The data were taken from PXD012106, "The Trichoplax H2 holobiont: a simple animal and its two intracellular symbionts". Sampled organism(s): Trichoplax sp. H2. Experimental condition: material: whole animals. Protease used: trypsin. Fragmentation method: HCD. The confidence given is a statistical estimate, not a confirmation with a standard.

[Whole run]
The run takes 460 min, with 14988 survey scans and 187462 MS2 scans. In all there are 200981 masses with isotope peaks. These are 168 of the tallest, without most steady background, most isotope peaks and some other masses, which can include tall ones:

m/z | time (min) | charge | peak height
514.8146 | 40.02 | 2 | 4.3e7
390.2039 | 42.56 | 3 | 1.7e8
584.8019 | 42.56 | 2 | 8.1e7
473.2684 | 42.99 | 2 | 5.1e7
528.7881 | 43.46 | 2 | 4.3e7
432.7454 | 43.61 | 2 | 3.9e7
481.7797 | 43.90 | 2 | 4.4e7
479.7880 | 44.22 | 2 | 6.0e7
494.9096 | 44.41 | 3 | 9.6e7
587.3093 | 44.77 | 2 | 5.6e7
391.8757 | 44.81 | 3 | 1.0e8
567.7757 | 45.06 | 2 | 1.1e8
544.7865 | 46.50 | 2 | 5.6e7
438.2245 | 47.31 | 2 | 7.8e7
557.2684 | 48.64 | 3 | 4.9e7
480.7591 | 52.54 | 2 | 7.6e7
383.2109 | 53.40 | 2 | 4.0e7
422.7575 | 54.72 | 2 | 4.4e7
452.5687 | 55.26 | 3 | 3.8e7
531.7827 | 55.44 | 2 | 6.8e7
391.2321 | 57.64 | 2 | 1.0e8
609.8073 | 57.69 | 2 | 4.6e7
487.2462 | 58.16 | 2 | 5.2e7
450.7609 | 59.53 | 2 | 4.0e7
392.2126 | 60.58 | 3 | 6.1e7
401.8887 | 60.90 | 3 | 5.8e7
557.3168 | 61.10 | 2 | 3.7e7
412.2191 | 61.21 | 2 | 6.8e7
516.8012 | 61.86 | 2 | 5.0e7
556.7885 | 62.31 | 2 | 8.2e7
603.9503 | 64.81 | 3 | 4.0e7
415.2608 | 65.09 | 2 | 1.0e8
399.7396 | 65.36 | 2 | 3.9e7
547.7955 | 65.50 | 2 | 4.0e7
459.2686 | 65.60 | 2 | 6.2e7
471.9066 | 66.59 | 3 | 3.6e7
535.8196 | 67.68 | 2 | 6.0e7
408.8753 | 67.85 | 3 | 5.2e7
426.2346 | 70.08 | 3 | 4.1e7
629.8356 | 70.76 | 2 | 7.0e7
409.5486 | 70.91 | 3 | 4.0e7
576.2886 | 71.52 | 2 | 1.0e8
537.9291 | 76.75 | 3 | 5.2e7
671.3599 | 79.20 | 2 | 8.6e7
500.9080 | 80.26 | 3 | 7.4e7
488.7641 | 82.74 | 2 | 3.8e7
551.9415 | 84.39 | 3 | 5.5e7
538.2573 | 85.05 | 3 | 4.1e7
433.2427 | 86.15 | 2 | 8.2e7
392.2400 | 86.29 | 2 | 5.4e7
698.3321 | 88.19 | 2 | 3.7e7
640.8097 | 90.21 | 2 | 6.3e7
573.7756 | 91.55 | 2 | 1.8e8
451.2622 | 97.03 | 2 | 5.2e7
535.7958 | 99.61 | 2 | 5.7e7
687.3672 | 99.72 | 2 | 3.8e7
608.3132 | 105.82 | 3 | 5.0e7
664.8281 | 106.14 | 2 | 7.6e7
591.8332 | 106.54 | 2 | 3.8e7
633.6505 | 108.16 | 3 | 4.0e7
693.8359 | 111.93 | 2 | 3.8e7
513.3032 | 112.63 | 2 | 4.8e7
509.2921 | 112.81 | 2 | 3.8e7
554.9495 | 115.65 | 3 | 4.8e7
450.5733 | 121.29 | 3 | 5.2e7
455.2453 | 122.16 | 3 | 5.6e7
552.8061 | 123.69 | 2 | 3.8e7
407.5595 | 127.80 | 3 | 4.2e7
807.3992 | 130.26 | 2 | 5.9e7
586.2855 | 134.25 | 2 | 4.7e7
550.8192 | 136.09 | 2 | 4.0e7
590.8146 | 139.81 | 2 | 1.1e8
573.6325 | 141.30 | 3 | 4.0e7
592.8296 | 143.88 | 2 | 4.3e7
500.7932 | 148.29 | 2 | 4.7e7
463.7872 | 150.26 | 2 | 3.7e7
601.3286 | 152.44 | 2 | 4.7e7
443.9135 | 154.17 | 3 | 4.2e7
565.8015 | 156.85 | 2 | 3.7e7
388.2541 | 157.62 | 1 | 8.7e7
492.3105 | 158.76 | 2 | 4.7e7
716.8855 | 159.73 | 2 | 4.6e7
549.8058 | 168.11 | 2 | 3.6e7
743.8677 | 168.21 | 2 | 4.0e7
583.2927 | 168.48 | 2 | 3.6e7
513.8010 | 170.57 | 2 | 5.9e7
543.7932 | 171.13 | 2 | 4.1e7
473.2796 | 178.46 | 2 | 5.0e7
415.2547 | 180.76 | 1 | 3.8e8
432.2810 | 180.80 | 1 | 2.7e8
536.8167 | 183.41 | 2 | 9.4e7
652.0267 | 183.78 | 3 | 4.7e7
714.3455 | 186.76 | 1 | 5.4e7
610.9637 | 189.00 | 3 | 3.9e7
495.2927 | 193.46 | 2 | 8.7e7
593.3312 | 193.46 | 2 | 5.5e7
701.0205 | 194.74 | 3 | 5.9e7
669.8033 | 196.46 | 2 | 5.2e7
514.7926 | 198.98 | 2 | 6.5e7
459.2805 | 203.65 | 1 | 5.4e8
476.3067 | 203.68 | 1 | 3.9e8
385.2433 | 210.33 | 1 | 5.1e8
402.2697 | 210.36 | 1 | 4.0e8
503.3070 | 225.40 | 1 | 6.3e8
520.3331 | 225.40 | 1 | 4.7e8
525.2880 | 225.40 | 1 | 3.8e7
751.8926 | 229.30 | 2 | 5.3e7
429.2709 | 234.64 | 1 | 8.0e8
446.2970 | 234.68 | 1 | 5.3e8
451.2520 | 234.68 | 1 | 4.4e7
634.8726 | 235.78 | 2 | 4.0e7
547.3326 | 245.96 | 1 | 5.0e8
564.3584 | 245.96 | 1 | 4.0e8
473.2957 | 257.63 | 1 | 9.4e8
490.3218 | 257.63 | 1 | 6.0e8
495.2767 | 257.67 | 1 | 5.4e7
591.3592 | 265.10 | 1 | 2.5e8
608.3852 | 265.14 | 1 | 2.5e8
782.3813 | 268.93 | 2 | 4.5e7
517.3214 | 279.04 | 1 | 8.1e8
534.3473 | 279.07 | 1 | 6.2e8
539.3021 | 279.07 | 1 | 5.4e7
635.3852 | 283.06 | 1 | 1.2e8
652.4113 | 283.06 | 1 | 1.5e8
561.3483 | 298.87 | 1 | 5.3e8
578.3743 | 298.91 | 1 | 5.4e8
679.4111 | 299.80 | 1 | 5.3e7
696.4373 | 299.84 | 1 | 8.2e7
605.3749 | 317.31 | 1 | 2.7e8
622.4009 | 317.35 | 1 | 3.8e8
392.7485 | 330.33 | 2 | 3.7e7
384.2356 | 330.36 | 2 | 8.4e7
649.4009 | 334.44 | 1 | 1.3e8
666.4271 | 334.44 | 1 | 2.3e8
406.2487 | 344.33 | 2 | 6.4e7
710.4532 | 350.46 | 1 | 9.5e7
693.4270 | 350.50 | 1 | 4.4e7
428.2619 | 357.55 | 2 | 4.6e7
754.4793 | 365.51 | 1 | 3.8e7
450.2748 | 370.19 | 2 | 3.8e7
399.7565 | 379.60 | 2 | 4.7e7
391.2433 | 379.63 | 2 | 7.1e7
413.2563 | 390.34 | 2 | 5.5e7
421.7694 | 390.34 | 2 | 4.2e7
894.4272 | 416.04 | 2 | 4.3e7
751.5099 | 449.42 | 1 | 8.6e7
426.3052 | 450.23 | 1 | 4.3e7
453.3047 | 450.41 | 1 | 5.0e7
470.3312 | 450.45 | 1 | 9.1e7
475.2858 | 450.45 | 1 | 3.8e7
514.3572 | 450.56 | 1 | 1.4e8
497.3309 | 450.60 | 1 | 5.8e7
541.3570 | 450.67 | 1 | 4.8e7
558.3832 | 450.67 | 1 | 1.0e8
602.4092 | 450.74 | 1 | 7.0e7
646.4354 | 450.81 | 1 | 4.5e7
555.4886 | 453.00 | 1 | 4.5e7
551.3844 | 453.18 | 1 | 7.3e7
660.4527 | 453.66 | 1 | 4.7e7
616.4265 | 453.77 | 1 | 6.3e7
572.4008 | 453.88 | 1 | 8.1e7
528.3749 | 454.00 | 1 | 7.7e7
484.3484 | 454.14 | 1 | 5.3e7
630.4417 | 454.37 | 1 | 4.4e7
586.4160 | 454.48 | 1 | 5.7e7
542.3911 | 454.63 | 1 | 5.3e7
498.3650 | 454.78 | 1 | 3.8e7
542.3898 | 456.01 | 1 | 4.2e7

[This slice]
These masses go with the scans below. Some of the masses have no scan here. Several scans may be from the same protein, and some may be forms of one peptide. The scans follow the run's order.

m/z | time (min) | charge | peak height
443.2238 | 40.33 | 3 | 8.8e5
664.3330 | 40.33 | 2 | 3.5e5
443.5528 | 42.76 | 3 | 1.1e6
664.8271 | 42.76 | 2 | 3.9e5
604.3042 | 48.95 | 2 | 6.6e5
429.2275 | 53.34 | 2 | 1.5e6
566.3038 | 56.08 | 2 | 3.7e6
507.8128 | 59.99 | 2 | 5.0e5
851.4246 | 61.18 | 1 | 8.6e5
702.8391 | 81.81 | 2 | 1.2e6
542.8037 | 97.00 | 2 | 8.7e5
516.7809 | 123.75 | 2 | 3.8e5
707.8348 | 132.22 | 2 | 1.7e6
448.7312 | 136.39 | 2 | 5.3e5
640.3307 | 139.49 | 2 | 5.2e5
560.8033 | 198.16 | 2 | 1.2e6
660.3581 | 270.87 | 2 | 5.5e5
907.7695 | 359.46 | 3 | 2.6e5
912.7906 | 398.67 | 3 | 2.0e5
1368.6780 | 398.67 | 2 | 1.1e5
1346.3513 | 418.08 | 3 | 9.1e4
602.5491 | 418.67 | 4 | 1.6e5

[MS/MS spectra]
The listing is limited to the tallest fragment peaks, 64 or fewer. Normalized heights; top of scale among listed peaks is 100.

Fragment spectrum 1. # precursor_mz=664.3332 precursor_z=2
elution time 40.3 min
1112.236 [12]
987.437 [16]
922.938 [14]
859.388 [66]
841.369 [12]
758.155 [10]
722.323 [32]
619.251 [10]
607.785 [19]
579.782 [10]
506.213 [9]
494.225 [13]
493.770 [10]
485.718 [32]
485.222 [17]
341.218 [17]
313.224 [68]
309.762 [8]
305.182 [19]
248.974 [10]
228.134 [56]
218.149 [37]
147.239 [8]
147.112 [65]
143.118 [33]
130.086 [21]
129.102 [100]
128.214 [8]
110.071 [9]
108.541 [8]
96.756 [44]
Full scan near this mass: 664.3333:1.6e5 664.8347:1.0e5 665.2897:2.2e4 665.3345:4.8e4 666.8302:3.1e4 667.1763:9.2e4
Best match: LGGIQHDNSTSAK
Assignment confidence: 99%
Annotation:
H immonium: 110.071
y1-18: 129.102
y1-17: 130.086
a2: 143.118
y1: 147.112
y2: 218.149
b3: 228.134
y3: 305.182
a4: 313.224
b4: 341.218
y9-18^2: 485.222
y9-17^2: 485.718
y9^2: 494.225
y12^2: 607.785
y7: 722.323
y8-18: 841.369
y8: 859.388
y9: 987.437

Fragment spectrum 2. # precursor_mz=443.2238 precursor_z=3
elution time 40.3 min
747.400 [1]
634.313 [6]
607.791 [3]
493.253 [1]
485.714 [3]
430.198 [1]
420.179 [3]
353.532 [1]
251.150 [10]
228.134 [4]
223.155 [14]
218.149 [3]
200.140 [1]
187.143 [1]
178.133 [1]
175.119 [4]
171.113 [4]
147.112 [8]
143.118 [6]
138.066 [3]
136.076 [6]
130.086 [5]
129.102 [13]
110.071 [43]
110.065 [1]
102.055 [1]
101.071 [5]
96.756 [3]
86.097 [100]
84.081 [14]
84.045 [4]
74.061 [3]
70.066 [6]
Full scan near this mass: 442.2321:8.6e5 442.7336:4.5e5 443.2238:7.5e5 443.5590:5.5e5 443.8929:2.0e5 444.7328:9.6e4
The same neutral mass as scan 1, at another charge and at about the same time. The peaks in common include scan 1's b3, y1, y2 and y12^2.
Best match: LGGIQHDNSTSAK
Assignment confidence: 99%
Annotation:
y1^2: 74.061
Q-17 immonium: 84.045
K-17 immonium: 84.081
L/I immonium: 86.097
Q immonium: 101.071
H immonium: 110.071
y1-18: 129.102
y1-17: 130.086
a2: 143.118
y1: 147.112
b2: 171.113
a3: 200.140
y2: 218.149
b3: 228.134
y8^2: 430.198
y9-17^2: 485.714
y12^2: 607.791

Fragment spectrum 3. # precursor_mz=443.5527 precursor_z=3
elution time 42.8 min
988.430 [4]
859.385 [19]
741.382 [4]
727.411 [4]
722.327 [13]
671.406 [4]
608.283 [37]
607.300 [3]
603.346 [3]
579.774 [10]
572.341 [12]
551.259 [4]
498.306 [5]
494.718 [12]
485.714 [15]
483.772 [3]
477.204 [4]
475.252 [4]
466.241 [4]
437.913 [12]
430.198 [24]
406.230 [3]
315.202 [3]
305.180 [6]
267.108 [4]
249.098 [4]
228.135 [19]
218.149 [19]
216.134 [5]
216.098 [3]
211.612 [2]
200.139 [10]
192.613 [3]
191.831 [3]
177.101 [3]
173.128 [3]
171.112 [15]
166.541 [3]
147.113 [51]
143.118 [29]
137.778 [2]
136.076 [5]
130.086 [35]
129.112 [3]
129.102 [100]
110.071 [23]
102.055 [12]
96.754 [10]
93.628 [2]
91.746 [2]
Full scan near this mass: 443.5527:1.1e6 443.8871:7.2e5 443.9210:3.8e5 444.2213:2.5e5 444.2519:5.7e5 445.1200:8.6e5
Against scan 1, this peptide measures about 0.98 Da heavier. Recurring here: that scan's b3, y1, y2, y3, y7 and y8. Shifted by that mass, divided by the ion's charge: scan 1's y9 to 988.430, y9^2 to 494.718, y12^2 to 608.283.
Best match: LGGIQ[Deamidated]HDNSTSAK
Assignment confidence: 99%
Annotation:
H immonium: 110.071
y1-18: 129.102
y1-17: 130.086
a2: 143.118
y1: 147.113
b2: 171.112
a3: 200.139
y2: 218.149
b3: 228.135
int(Q[Deamidated]H): 267.108
y3: 305.180
y4: 406.230
y8^2: 430.198
y5-18: 475.252
y9-18^2: 485.714
y9^2: 494.718
y10^2: 551.259
y11^2: 579.774
y6: 607.300
y12^2: 608.283
y7: 722.327
y8: 859.385
y9: 988.430

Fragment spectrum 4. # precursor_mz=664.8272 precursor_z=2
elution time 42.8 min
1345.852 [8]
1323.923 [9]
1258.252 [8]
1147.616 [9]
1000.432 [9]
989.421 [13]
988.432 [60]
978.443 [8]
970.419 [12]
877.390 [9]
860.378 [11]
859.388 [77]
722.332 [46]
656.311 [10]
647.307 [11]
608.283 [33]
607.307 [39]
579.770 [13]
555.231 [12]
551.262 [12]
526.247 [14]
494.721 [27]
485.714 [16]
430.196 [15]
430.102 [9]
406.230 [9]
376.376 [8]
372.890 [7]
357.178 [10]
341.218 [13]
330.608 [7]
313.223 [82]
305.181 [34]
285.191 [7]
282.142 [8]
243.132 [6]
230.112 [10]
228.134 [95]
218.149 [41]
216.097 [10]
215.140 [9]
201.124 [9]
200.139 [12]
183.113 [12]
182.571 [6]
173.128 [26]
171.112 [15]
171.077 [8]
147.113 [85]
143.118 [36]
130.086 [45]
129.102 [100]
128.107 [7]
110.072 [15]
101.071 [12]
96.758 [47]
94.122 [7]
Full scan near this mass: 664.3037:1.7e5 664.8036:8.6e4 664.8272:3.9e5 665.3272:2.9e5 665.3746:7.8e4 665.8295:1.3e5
Same neutral mass as scan 3, at another charge and at about the same time. Shared peaks include scan 3's y7, y8, y8^2, y9, y9^2, y10^2, y11^2 and y12^2.
Best match: LGGIQ[Deamidated]HDNSTSAK
Assignment confidence: 99%
Annotation:
H immonium: 110.072
y1-18: 129.102
y1-17: 130.086
a2: 143.118
y1: 147.113
b2: 171.112
a3: 200.139
y2-17: 201.124
int(IQ[Deamidated]-28): 215.140
y2: 218.149
b3: 228.134
int(IQ[Deamidated]): 243.132
y3: 305.181
a4: 313.223
b4: 341.218
int(GGIQ[Deamidated]): 357.178
y4: 406.230
y8^2: 430.196
y9-18^2: 485.714
y9^2: 494.721
y10^2: 551.262
y11^2: 579.770
y6: 607.307
y12^2: 608.283
p-17^2: 656.311
y7: 722.332
y8: 859.388
y9-18: 970.419
y9: 988.432

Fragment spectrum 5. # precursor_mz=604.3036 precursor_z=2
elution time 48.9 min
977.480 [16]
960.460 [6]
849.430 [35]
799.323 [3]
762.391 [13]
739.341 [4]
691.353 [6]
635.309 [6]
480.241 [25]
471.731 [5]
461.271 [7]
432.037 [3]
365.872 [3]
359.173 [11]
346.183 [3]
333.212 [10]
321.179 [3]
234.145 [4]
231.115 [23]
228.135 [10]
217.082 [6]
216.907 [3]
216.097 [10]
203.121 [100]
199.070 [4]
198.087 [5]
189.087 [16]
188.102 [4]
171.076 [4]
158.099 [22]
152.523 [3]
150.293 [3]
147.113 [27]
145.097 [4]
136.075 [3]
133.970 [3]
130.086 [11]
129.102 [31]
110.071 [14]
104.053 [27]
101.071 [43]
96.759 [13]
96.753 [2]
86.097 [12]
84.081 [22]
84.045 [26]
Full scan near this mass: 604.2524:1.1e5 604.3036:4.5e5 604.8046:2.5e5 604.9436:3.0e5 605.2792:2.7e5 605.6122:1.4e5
Best match: MVQSATEQSVK
Assignment confidence: 99%
Annotation:
E-18 immonium: 84.045
K-17 immonium: 84.081
Q immonium: 101.071
M immonium: 104.053
y1-18: 129.102
y1-17: 130.086
y1: 147.113
int(QS-28): 188.102
int(QS-18): 198.087
a2: 203.121
int(QS): 216.097
int(VQ): 228.135
b2: 231.115
y3: 333.212
y6^2: 346.183
b3: 359.173
y4: 461.271
y9-18^2: 480.241
y6: 691.353
y7: 762.391
y8: 849.430
y9-17: 960.460
y9: 977.480

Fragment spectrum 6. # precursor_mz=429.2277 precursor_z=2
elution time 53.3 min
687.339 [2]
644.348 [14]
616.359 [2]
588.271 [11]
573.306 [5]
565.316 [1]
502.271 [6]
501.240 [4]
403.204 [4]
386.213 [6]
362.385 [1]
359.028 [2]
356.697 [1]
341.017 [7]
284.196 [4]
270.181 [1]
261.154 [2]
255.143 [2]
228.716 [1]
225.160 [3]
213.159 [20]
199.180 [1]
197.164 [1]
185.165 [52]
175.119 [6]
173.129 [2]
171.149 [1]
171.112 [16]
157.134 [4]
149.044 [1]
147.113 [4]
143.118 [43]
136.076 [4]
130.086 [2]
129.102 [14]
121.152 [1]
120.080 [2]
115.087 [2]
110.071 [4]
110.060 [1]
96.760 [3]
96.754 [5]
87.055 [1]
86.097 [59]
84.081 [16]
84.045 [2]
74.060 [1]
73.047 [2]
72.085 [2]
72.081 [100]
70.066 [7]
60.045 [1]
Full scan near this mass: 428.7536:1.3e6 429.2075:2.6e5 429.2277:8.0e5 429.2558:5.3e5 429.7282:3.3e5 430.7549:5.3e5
Best match: GLVSDNPR
Assignment confidence: 99%
Annotation:
S immonium: 60.045
P immonium: 70.066
V immonium: 72.081
L/I immonium: 86.097
N immonium: 87.055
a2: 143.118
b2: 171.112
y1: 175.119
y2-17: 255.143
b3: 270.181
y3: 386.213
y4: 501.240
y5: 588.271
y6: 687.339
Likely interfering peptide: VLAAVNNR (2+, m/z 428.75): b2 213.159, b3 284.196, y3 403.204, y4 502.271, y5 573.306, y6 644.348

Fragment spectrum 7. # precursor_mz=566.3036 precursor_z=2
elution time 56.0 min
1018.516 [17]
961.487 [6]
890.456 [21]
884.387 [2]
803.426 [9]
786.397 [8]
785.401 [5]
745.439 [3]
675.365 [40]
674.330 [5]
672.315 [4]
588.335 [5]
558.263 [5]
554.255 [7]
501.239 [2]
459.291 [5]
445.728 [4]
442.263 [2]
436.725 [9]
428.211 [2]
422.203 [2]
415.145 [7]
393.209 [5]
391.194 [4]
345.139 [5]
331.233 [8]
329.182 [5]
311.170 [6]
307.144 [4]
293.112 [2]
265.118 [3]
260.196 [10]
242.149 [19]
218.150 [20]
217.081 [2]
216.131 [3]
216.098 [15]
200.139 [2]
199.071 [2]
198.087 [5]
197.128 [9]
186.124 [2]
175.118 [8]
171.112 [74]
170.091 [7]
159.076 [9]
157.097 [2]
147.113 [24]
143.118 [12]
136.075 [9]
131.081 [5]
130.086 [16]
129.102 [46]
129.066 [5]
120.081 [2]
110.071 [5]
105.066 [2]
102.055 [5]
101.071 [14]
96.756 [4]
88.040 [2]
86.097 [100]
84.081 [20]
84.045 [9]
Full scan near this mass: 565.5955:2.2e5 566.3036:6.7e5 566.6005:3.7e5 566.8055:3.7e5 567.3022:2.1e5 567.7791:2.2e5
Best match: LGASQSEQIAK
Assignment confidence: 99%
Annotation:
E-18 immonium: 84.045
K-17 immonium: 84.081
L/I immonium: 86.097
Q immonium: 101.071
E immonium: 102.055
int(GA): 129.066
y1-18: 129.102
y1-17: 130.086
int(AS-28): 131.081
a2: 143.118
y1: 147.113
int(AS): 159.076
b2: 171.112
int(SQ-18): 198.087
int(SE-18): 199.071
y2-18: 200.139
int(SQ): 216.098
int(SE): 217.081
y2: 218.150
b3: 242.149
b4-18: 311.170
b4: 329.182
y3: 331.233
int(QSE): 345.139
y7-18^2: 393.209
y8-18^2: 436.725
y4-17: 442.263
y8^2: 445.728
y4: 459.291
y5: 588.335
y6: 675.365
y7-17: 786.397
y7: 803.426
y8: 890.456
y9: 961.487
y10: 1018.516

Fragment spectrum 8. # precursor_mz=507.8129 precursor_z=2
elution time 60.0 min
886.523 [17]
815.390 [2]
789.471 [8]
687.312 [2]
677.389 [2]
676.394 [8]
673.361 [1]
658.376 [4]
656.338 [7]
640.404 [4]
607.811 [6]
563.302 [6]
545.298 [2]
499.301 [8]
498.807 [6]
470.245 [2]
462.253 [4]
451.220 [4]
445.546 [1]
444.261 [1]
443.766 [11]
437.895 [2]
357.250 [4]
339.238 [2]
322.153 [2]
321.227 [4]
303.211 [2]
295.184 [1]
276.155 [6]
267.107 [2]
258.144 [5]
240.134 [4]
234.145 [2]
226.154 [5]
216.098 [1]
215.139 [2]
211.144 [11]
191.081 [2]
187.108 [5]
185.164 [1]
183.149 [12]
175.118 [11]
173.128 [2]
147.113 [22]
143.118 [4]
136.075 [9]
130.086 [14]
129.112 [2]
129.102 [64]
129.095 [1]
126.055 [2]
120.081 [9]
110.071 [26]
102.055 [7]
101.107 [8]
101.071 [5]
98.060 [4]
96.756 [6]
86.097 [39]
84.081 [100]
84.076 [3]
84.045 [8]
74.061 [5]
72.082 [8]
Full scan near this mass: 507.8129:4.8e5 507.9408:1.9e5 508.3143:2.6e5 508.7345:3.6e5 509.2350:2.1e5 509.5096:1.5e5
Best match: KPLLTSVEK
Assignment confidence: 99%
Annotation:
V immonium: 72.082
T immonium: 74.061
E-18 immonium: 84.045
K-17 immonium: 84.081
L/I immonium: 86.097
a1: 101.107
E immonium: 102.055
y1-18: 129.102
y1-17: 130.086
y1: 147.113
b2: 226.154
y2-18: 258.144
y2: 276.155
b3-18: 321.227
b3: 339.238
y8^2: 443.766
y4: 462.253
p-18^2: 498.807
p-17^2: 499.301
y5-18: 545.298
y5: 563.302
b6: 640.404
y6-18: 658.376
y7: 789.471
y8: 886.523

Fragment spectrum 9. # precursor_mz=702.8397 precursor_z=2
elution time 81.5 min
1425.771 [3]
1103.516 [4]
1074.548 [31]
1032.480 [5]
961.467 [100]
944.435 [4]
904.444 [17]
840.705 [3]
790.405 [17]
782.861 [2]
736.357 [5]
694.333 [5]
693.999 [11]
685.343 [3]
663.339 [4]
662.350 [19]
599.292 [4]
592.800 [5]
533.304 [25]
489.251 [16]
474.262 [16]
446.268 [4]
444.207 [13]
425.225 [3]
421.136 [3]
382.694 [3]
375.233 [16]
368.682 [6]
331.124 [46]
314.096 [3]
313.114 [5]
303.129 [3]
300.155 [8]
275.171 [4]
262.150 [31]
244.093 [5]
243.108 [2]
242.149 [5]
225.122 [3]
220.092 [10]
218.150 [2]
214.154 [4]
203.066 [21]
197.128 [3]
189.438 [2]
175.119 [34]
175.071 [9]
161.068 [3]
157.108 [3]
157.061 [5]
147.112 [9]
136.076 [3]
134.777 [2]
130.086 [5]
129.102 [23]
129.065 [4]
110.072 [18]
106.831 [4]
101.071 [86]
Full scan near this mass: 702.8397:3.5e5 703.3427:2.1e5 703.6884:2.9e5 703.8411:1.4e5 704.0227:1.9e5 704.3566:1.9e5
Best match: SDQLGNQESALSR
Assignment confidence: 99%
Annotation:
Q immonium: 101.071
y1-18: 157.108
a2: 175.071
y1: 175.119
b2: 203.066
int(QL-28): 214.154
int(QL): 242.149
int(NQ): 243.108
int(DQ): 244.093
y2: 262.150
a3: 303.129
b3-18: 313.114
b3-17: 314.096
b3: 331.124
y3: 375.233
b4: 444.207
y4: 446.268
y5: 533.304
y11-18^2: 592.800
y6: 662.350
p-17^2: 694.333
y7: 790.405
y8: 904.444
y9-17: 944.435
y9: 961.467
y10: 1074.548

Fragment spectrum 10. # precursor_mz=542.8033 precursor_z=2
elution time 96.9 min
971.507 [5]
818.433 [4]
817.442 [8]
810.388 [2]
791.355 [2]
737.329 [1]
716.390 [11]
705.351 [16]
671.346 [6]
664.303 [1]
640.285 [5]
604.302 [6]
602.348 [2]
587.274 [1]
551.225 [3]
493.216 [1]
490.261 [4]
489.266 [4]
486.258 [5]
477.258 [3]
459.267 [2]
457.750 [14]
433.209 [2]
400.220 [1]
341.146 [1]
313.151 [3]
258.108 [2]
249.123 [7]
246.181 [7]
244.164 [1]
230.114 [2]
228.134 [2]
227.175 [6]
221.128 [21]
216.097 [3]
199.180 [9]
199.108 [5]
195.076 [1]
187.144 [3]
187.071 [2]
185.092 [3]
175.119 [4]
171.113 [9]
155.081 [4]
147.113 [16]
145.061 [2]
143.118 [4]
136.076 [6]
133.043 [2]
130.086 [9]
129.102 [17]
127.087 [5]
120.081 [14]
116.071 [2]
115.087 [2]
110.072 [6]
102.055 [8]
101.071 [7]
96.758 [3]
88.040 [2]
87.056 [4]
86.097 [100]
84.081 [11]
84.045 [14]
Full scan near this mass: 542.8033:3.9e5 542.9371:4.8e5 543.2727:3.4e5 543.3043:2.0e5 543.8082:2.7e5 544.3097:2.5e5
Best match: IGPTNINEVK
Assignment confidence: 99%
Annotation:
E-18 immonium: 84.045
K-17 immonium: 84.081
L/I immonium: 86.097
N immonium: 87.056
E immonium: 102.055
int(GP-28): 127.087
y1-18: 129.102
y1-17: 130.086
a2: 143.118
y1: 147.113
int(GP): 155.081
b2: 171.113
int(PT): 199.108
int(TN): 216.097
int(NI): 228.134
y2: 246.181
int(PTN): 313.151
y7-18^2: 400.220
y8^2: 457.750
y9-18^2: 477.258
y9^2: 486.258
y4: 489.266
y5: 602.348
y6: 716.390
y7: 817.442
y9: 971.507
Likely interfering peptide: TFTTQETITNANSAK (3+, m/z 542.94): b2 249.123, y5 490.261, y6 604.302, y7 705.351, y8 818.433

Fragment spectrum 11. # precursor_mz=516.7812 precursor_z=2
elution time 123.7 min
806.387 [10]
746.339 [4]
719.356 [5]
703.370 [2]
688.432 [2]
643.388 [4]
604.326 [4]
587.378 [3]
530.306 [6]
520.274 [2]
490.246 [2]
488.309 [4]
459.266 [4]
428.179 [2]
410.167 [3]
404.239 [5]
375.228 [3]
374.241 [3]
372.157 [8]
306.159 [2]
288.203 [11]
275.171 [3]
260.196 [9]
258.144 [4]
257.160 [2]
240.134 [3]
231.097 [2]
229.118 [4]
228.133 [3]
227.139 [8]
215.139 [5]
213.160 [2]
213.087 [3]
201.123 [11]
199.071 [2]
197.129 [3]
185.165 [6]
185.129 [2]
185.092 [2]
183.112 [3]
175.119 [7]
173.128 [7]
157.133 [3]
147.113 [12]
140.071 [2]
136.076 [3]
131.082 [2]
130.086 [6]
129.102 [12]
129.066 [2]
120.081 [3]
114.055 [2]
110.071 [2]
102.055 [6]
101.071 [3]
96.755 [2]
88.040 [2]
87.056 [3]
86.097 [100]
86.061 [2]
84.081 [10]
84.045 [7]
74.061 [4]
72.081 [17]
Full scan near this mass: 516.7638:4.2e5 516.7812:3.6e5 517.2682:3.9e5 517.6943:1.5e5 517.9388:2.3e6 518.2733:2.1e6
Best match: ETNTVLDLK
Assignment confidence: 98%
Annotation:
V immonium: 72.081
T immonium: 74.061
E-18 immonium: 84.045
K-17 immonium: 84.081
L/I immonium: 86.097
N immonium: 87.056
D immonium: 88.040
a1: 102.055
y1-18: 129.102
y1-17: 130.086
y1: 147.113
int(TV-28): 173.128
int(TV-18): 183.112
int(VL-28): 185.165
int(TV): 201.123
b2-18: 213.087
int(VL): 213.160
int(LD): 229.118
b2: 231.097
y2: 260.196
y3: 375.228
b4-18: 428.179
y4: 488.309
y5: 587.378
y6: 688.432

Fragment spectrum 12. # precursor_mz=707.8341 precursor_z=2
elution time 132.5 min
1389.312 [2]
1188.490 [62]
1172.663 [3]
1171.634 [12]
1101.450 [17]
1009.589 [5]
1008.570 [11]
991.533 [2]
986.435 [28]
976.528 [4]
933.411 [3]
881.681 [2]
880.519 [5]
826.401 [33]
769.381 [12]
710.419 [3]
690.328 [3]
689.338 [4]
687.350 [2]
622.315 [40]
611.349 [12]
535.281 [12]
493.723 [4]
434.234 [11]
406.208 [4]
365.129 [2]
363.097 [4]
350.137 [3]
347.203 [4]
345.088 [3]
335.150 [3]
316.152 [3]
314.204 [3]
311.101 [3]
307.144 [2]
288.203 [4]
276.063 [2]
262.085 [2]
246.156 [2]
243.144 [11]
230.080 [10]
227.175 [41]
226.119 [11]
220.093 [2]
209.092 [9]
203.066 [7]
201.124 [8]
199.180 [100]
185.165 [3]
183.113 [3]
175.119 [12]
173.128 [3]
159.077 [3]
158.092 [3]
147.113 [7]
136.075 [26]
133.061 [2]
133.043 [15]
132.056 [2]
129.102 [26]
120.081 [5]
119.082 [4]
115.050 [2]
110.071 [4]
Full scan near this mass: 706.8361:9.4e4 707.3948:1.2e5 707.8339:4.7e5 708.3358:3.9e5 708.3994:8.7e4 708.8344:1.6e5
Best match: LLSDC[Carbamidomethyl]GFSTSTAR
Assignment confidence: 99%
Annotation:
F immonium: 120.081
C(cam) immonium: 133.043
y1-17: 158.092
int(LS-28): 173.128
y1: 175.119
int(LS-18): 183.113
a2: 199.180
int(LS): 201.124
int(SD): 203.066
b2: 227.175
y2: 246.156
int(DC[Carbamidomethyl]): 276.063
b3: 314.204
int(LSD): 316.152
int(SDC[Carbamidomethyl]-18): 345.088
y3: 347.203
int(SDC[Carbamidomethyl]): 363.097
int(C[Carbamidomethyl]GF): 365.129
y4: 434.234
y9^2: 493.723
y5: 535.281
y6: 622.315
y7: 769.381
y8: 826.401
y9: 986.435
y10: 1101.450
y11: 1188.490
Likely interfering peptide: NKYQGIVPPELR (2+, m/z 707.40): b2 243.144, y2 288.203, b3 406.208, y5 611.349, y6 710.419, y8 880.519

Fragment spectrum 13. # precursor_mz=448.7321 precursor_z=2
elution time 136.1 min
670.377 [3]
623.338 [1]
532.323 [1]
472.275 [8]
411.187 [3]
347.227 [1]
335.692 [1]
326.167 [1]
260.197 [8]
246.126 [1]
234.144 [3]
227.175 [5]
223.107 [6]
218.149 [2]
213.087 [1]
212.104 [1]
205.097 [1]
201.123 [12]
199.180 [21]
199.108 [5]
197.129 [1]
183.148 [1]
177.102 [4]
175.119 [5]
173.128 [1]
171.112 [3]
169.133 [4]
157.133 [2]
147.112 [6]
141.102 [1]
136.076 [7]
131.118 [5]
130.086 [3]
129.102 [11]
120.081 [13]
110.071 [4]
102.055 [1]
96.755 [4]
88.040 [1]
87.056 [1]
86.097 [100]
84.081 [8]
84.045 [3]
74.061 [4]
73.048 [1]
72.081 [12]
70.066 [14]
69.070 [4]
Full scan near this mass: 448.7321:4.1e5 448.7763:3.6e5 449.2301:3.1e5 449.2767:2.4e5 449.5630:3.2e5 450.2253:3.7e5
Best match: IC[Carbamidomethyl]FELSK
Assignment confidence: 95%
Annotation:
E-18 immonium: 84.045
K-17 immonium: 84.081
L/I immonium: 86.097
E immonium: 102.055
F immonium: 120.081
y1-18: 129.102
y1-17: 130.086
y1: 147.112
int(LS-28): 173.128
int(LS): 201.123
y2: 234.144
a2: 246.126
y3: 347.227
y5: 623.338

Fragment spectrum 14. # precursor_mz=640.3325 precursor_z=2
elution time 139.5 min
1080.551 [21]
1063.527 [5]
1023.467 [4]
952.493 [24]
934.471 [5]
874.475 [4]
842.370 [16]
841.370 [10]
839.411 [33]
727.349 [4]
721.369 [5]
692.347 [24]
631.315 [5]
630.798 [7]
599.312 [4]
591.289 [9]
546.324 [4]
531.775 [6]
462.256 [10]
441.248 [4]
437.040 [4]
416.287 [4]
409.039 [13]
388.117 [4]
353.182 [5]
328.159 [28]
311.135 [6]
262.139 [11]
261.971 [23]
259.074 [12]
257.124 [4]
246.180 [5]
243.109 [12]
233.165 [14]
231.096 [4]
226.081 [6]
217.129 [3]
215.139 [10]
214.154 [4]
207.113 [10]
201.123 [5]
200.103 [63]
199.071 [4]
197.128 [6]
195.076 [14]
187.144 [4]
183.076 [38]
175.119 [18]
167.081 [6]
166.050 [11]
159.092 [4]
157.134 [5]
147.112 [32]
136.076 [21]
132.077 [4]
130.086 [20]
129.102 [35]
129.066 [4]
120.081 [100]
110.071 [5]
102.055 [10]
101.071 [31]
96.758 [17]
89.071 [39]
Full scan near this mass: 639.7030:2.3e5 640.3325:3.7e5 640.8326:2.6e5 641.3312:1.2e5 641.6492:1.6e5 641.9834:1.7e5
Best match: AQQLFTESIDK
Assignment confidence: 99%
Annotation:
Q immonium: 101.071
E immonium: 102.055
F immonium: 120.081
y1-18: 129.102
y1-17: 130.086
y1: 147.112
b2-17: 183.076
b2: 200.103
int(SI): 201.123
int(TE): 231.096
int(QQ): 257.124
y2: 262.139
b3-17: 311.135
b3: 328.159
b4: 441.248
y4: 462.256
y9-18^2: 531.775
y5: 591.289
p-18^2: 631.315
y6: 692.347
y7: 839.411
y8-18: 934.471
y8: 952.493
y9-17: 1063.527
y9: 1080.551

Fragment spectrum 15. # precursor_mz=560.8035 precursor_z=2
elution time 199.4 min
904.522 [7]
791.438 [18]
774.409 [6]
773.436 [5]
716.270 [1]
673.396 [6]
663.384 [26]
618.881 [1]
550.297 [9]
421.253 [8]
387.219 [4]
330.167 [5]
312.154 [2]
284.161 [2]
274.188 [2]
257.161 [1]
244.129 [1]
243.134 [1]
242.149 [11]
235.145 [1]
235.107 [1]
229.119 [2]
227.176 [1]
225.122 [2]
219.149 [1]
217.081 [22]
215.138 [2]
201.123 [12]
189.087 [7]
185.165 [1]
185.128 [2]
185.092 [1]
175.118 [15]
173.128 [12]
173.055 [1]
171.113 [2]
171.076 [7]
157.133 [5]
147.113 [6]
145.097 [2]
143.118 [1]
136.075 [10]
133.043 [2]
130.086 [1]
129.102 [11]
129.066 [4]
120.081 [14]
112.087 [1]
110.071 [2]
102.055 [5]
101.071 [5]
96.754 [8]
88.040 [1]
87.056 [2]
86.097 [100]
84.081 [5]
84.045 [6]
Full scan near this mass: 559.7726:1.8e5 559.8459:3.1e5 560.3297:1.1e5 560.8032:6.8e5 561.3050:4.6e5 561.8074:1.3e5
Best match: unassigned

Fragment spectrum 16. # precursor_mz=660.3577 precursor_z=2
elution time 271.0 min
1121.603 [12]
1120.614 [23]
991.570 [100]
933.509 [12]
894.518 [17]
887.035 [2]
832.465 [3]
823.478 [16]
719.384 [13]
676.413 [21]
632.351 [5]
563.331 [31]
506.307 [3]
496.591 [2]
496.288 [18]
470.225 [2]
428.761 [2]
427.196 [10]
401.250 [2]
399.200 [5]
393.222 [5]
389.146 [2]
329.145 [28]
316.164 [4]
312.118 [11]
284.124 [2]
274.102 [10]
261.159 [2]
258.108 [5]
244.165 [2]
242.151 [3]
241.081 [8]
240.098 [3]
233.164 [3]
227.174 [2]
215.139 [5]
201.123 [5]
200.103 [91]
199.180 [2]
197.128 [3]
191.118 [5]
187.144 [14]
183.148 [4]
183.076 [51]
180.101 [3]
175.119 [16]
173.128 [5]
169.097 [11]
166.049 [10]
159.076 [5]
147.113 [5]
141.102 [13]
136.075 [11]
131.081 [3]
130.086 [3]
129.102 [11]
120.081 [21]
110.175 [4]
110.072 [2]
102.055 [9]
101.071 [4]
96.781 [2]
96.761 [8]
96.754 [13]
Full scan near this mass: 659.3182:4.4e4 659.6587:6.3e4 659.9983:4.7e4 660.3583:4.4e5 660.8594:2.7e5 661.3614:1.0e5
Best match: AQEPAFLGLAFR
Assignment confidence: 99%
Annotation:
Q immonium: 101.071
E immonium: 102.055
F immonium: 120.081
int(PA-28): 141.102
int(PA): 169.097
y1: 175.119
b2-17: 183.076
b2: 200.103
int(FL-28): 233.164
int(QE-18): 240.098
int(GLA): 242.151
int(QE): 258.108
int(FL): 261.159
b3-17: 312.118
int(PAF): 316.164
b3: 329.145
y3: 393.222
y9^2: 496.288
y4: 506.307
y5: 563.331
y6: 676.413
y7: 823.478
y8: 894.518
y9: 991.570
y10: 1120.614

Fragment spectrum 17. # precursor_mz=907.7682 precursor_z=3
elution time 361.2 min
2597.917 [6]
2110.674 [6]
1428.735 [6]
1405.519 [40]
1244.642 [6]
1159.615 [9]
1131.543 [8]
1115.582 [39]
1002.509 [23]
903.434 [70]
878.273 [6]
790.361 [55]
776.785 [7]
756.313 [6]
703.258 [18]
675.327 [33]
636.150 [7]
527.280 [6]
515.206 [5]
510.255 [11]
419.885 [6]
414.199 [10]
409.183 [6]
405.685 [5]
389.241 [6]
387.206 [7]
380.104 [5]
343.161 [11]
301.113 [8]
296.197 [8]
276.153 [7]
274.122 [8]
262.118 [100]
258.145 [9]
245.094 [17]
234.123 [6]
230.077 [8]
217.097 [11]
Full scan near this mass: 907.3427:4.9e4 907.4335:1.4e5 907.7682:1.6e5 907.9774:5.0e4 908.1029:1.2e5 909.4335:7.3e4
Best match: unknown

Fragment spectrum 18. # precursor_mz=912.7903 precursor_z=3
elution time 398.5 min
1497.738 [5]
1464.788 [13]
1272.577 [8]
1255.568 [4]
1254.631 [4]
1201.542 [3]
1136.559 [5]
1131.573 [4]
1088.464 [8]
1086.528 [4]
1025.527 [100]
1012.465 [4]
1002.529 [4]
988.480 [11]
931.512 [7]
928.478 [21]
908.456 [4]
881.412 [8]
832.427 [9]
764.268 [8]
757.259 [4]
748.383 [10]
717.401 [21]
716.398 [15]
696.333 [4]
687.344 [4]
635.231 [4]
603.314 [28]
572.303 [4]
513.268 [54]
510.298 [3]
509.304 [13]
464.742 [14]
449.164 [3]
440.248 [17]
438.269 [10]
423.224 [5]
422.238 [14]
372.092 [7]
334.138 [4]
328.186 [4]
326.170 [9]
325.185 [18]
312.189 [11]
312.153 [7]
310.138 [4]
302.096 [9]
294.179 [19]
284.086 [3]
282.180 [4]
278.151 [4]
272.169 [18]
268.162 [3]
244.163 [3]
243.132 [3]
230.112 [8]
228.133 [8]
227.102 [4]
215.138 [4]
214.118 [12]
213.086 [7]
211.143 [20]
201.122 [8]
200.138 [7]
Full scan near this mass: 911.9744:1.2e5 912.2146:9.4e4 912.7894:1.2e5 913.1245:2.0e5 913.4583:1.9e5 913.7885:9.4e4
Best match: GEDGEFEPLNIAPLTQPPDLPEVMK
Assignment confidence: 99%
Annotation:
int(LN-28): 200.138
int(PL): 211.143
int(PD): 213.086
int(LT): 215.138
int(EP): 227.102
int(LN): 228.133
int(TQ): 230.112
y2: 278.151
int(IAP): 282.180
b3-18: 284.086
int(PLT-18): 294.179
b3: 302.096
int(PPD): 310.138
int(PLT): 312.189
int(PLN): 325.185
int(PDL): 326.170
int(GEF): 334.138
int(PPDL): 423.224
int(PLNI): 438.269
int(PLTQ): 440.248
int(DGEF): 449.164
y8^2: 464.742
int(PLNIA): 509.304
y9^2: 513.268
y5: 603.314
b6: 635.231
y6: 716.398
b7: 764.268
y8: 928.478
y9: 1025.527
b10: 1088.464
y10-17: 1136.559
b11: 1201.542
y11: 1254.631
b12: 1272.577
y13: 1464.788

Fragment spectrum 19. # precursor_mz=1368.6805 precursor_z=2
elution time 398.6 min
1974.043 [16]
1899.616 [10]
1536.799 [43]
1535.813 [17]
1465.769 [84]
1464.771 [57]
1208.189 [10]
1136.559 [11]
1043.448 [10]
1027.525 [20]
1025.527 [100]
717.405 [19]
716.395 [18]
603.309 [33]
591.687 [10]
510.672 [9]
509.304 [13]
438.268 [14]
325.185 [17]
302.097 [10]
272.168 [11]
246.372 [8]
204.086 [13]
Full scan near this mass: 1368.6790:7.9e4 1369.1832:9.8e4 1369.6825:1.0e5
The same neutral mass as scan 18, at another charge and at about the same time. Shared peaks include scan 18's b3, y5, y6, y9 and y13.
Best match: GEDGEFEPLNIAPLTQPPDLPEVMK
Assignment confidence: 90%
Annotation:
b3: 302.097
int(PLN): 325.185
int(PLNI): 438.268
int(PLNIA): 509.304
y5: 603.309
y6: 716.395
y9: 1025.527
y10-17: 1136.559
y13: 1464.771
y13 isotope: 1465.769
y14: 1535.813

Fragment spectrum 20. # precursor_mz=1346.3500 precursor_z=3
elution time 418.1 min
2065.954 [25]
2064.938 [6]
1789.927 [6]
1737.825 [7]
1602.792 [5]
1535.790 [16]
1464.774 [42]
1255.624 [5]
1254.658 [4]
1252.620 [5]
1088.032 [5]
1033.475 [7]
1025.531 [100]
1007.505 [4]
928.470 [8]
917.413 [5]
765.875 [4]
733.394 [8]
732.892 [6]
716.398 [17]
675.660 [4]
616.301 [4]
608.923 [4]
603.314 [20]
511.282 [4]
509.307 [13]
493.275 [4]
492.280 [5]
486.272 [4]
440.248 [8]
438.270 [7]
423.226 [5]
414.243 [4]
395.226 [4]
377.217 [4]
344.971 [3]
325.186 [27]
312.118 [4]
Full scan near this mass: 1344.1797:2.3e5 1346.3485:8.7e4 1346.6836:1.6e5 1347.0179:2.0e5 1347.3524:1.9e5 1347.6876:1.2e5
Compared with scan 18, this peptide measures about 1300.68 Da heavier. Shared peaks include scan 18's y5, y6, y8, y9, y11 and y13. Shifted by that mass: scan 18's b3 to 1602.792 (b15 here), b7 to 2064.938 (b19 here).
Best match: AQEPAFLGLAFRGEDGEFEPLNIAPLTQPPDLPEVMK
Assignment confidence: 90%
Annotation:
b3-17: 312.118
int(PLN): 325.186
y3: 377.217
int(PLNI): 438.270
int(PLTQ): 440.248
int(PAFLG): 486.272
int(PLNIA): 509.307
y5: 603.314
y6: 716.398
y13^2: 732.892
y13^2 isotope: 733.394
y8: 928.470
y9-18: 1007.505
y9: 1025.531
y11: 1254.658
y13: 1464.774
y14: 1535.790
b15: 1602.792
b19: 2064.938

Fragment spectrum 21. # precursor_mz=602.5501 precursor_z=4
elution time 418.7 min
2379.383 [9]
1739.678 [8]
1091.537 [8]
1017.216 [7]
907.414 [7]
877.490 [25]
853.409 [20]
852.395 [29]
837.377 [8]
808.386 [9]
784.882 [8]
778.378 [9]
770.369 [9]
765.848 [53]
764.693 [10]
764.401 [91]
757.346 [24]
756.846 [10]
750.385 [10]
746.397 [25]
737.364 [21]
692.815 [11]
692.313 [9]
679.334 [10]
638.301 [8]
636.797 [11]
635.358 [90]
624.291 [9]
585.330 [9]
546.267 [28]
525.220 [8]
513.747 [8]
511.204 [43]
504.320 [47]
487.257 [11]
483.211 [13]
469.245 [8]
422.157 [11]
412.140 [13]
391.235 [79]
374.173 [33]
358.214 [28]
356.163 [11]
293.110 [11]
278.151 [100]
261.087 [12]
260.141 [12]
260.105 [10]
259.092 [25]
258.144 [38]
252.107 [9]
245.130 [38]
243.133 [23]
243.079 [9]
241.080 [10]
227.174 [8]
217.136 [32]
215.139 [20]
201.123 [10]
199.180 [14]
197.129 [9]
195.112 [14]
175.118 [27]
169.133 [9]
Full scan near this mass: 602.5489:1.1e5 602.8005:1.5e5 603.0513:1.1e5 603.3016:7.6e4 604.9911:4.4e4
Best match: VC[Carbamidomethyl]NHLLDKYEEEIEMLLMK
Assignment confidence: 99%
Annotation:
int(LL-28): 199.180
int(EI-28): 215.139
int(ML-28): 217.136
int(LL): 227.174
int(EE-18): 241.080
int(EM-18): 243.079
int(EI): 243.133
int(ML): 245.130
int(NH): 252.107
int(EE): 259.092
b2: 260.105
y2-18: 260.141
int(EM): 261.087
y2: 278.151
int(YE): 293.110
int(IEM-18): 356.163
int(MLL): 358.214
int(IEM): 374.173
y3: 391.235
int(C[Carbamidomethyl]NH): 412.140
int(YEE): 422.157
a4: 483.211
int(IEML): 487.257
y4: 504.320
b4: 511.204
int(C[Carbamidomethyl]NHL): 525.220
b5: 624.291
y5: 635.358
b10^2: 636.797
b11-18^2: 692.313
b11-17^2: 692.815
b6: 737.364
y6-18: 746.397
b12-18^2: 756.846
b12-17^2: 757.346
y6: 764.401
b12^2: 765.848
y12^2: 778.378
b7: 852.395
y7: 877.490

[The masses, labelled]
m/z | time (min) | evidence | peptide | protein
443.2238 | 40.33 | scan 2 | LGGIQHDNSTSAK | SAM domain-containing protein (B3S0P3)
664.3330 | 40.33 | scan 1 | LGGIQHDNSTSAK | SAM domain-containing protein (B3S0P3)
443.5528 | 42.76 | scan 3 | LGGIQ[Deamidated]HDNSTSAK | SAM domain-containing protein (B3S0P3)
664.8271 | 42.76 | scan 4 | LGGIQ[Deamidated]HDNSTSAK | SAM domain-containing protein (B3S0P3)
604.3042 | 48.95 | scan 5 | MVQSATEQSVK | SAM domain-containing protein (B3S0P3)
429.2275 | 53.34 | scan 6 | GLVSDNPR | SAM domain-containing protein (B3S0P3)
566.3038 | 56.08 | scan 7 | LGASQSEQIAK | SAM domain-containing protein (B3S0P3)
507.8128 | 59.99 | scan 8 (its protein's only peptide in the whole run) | KPLLTSVEK | Cullin family profile domain-containing protein (B3RTK6) (rests on one peptide)
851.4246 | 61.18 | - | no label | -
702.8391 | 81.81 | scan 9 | SDQLGNQESALSR | SAM domain-containing protein (B3S0P3)
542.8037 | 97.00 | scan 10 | IGPTNINEVK | SAM domain-containing protein (B3S0P3)
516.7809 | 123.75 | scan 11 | ETNTVLDLK | Elongin-B (B3S597)
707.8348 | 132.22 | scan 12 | LLSDC[Carbamidomethyl]GFSTSTAR | Elongin-B (B3S597)
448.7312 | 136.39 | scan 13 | IC[Carbamidomethyl]FELSK | DUF3456 domain-containing protein (B3RQ13)
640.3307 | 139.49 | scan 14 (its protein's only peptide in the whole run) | AQQLFTESIDK | PLAT domain-containing protein (B3S1S3) (rests on one peptide)
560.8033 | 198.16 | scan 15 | no label | -
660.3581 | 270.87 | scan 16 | AQEPAFLGLAFR | Elongin-B (B3S597)
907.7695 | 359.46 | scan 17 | no label | -
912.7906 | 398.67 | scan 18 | GEDGEFEPLNIAPLTQPPDLPEVMK | Elongin-B (B3S597)
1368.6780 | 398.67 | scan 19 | GEDGEFEPLNIAPLTQPPDLPEVMK | Elongin-B (B3S597)
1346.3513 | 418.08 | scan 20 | AQEPAFLGLAFRGEDGEFEPLNIAPLTQPPDLPEVMK | Elongin-B (B3S597)
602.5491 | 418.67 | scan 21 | VC[Carbamidomethyl]NHLLDKYEEEIEMLLMK | DUF3456 domain-containing protein (B3RQ13)

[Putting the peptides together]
- Scans 1, 2, 3, 4, 5, 6, 7, 9 and 10: 6 peptides of SAM domain-containing protein (TRIADDRAFT_57123, B3S0P3, Trichoplax adhaerens). These scans cover residues 76-83, 94-103, 131-141, 167-177, 193-205 and 256-268 of its 287 residues.
- Scans 11, 12, 16, 18, 19 and 20: 5 peptides of Elongin-B (TRIADDRAFT_59247, B3S597, Trichoplax adhaerens). These scans cover residues 51-59 and 87-136 of its 152 residues.
- Scans 13 and 21: 2 peptides of DUF3456 domain-containing protein (TRIADDRAFT_53739, B3RQ13, Trichoplax adhaerens). These scans cover residues 43-61 and 70-76 of its 101 residues.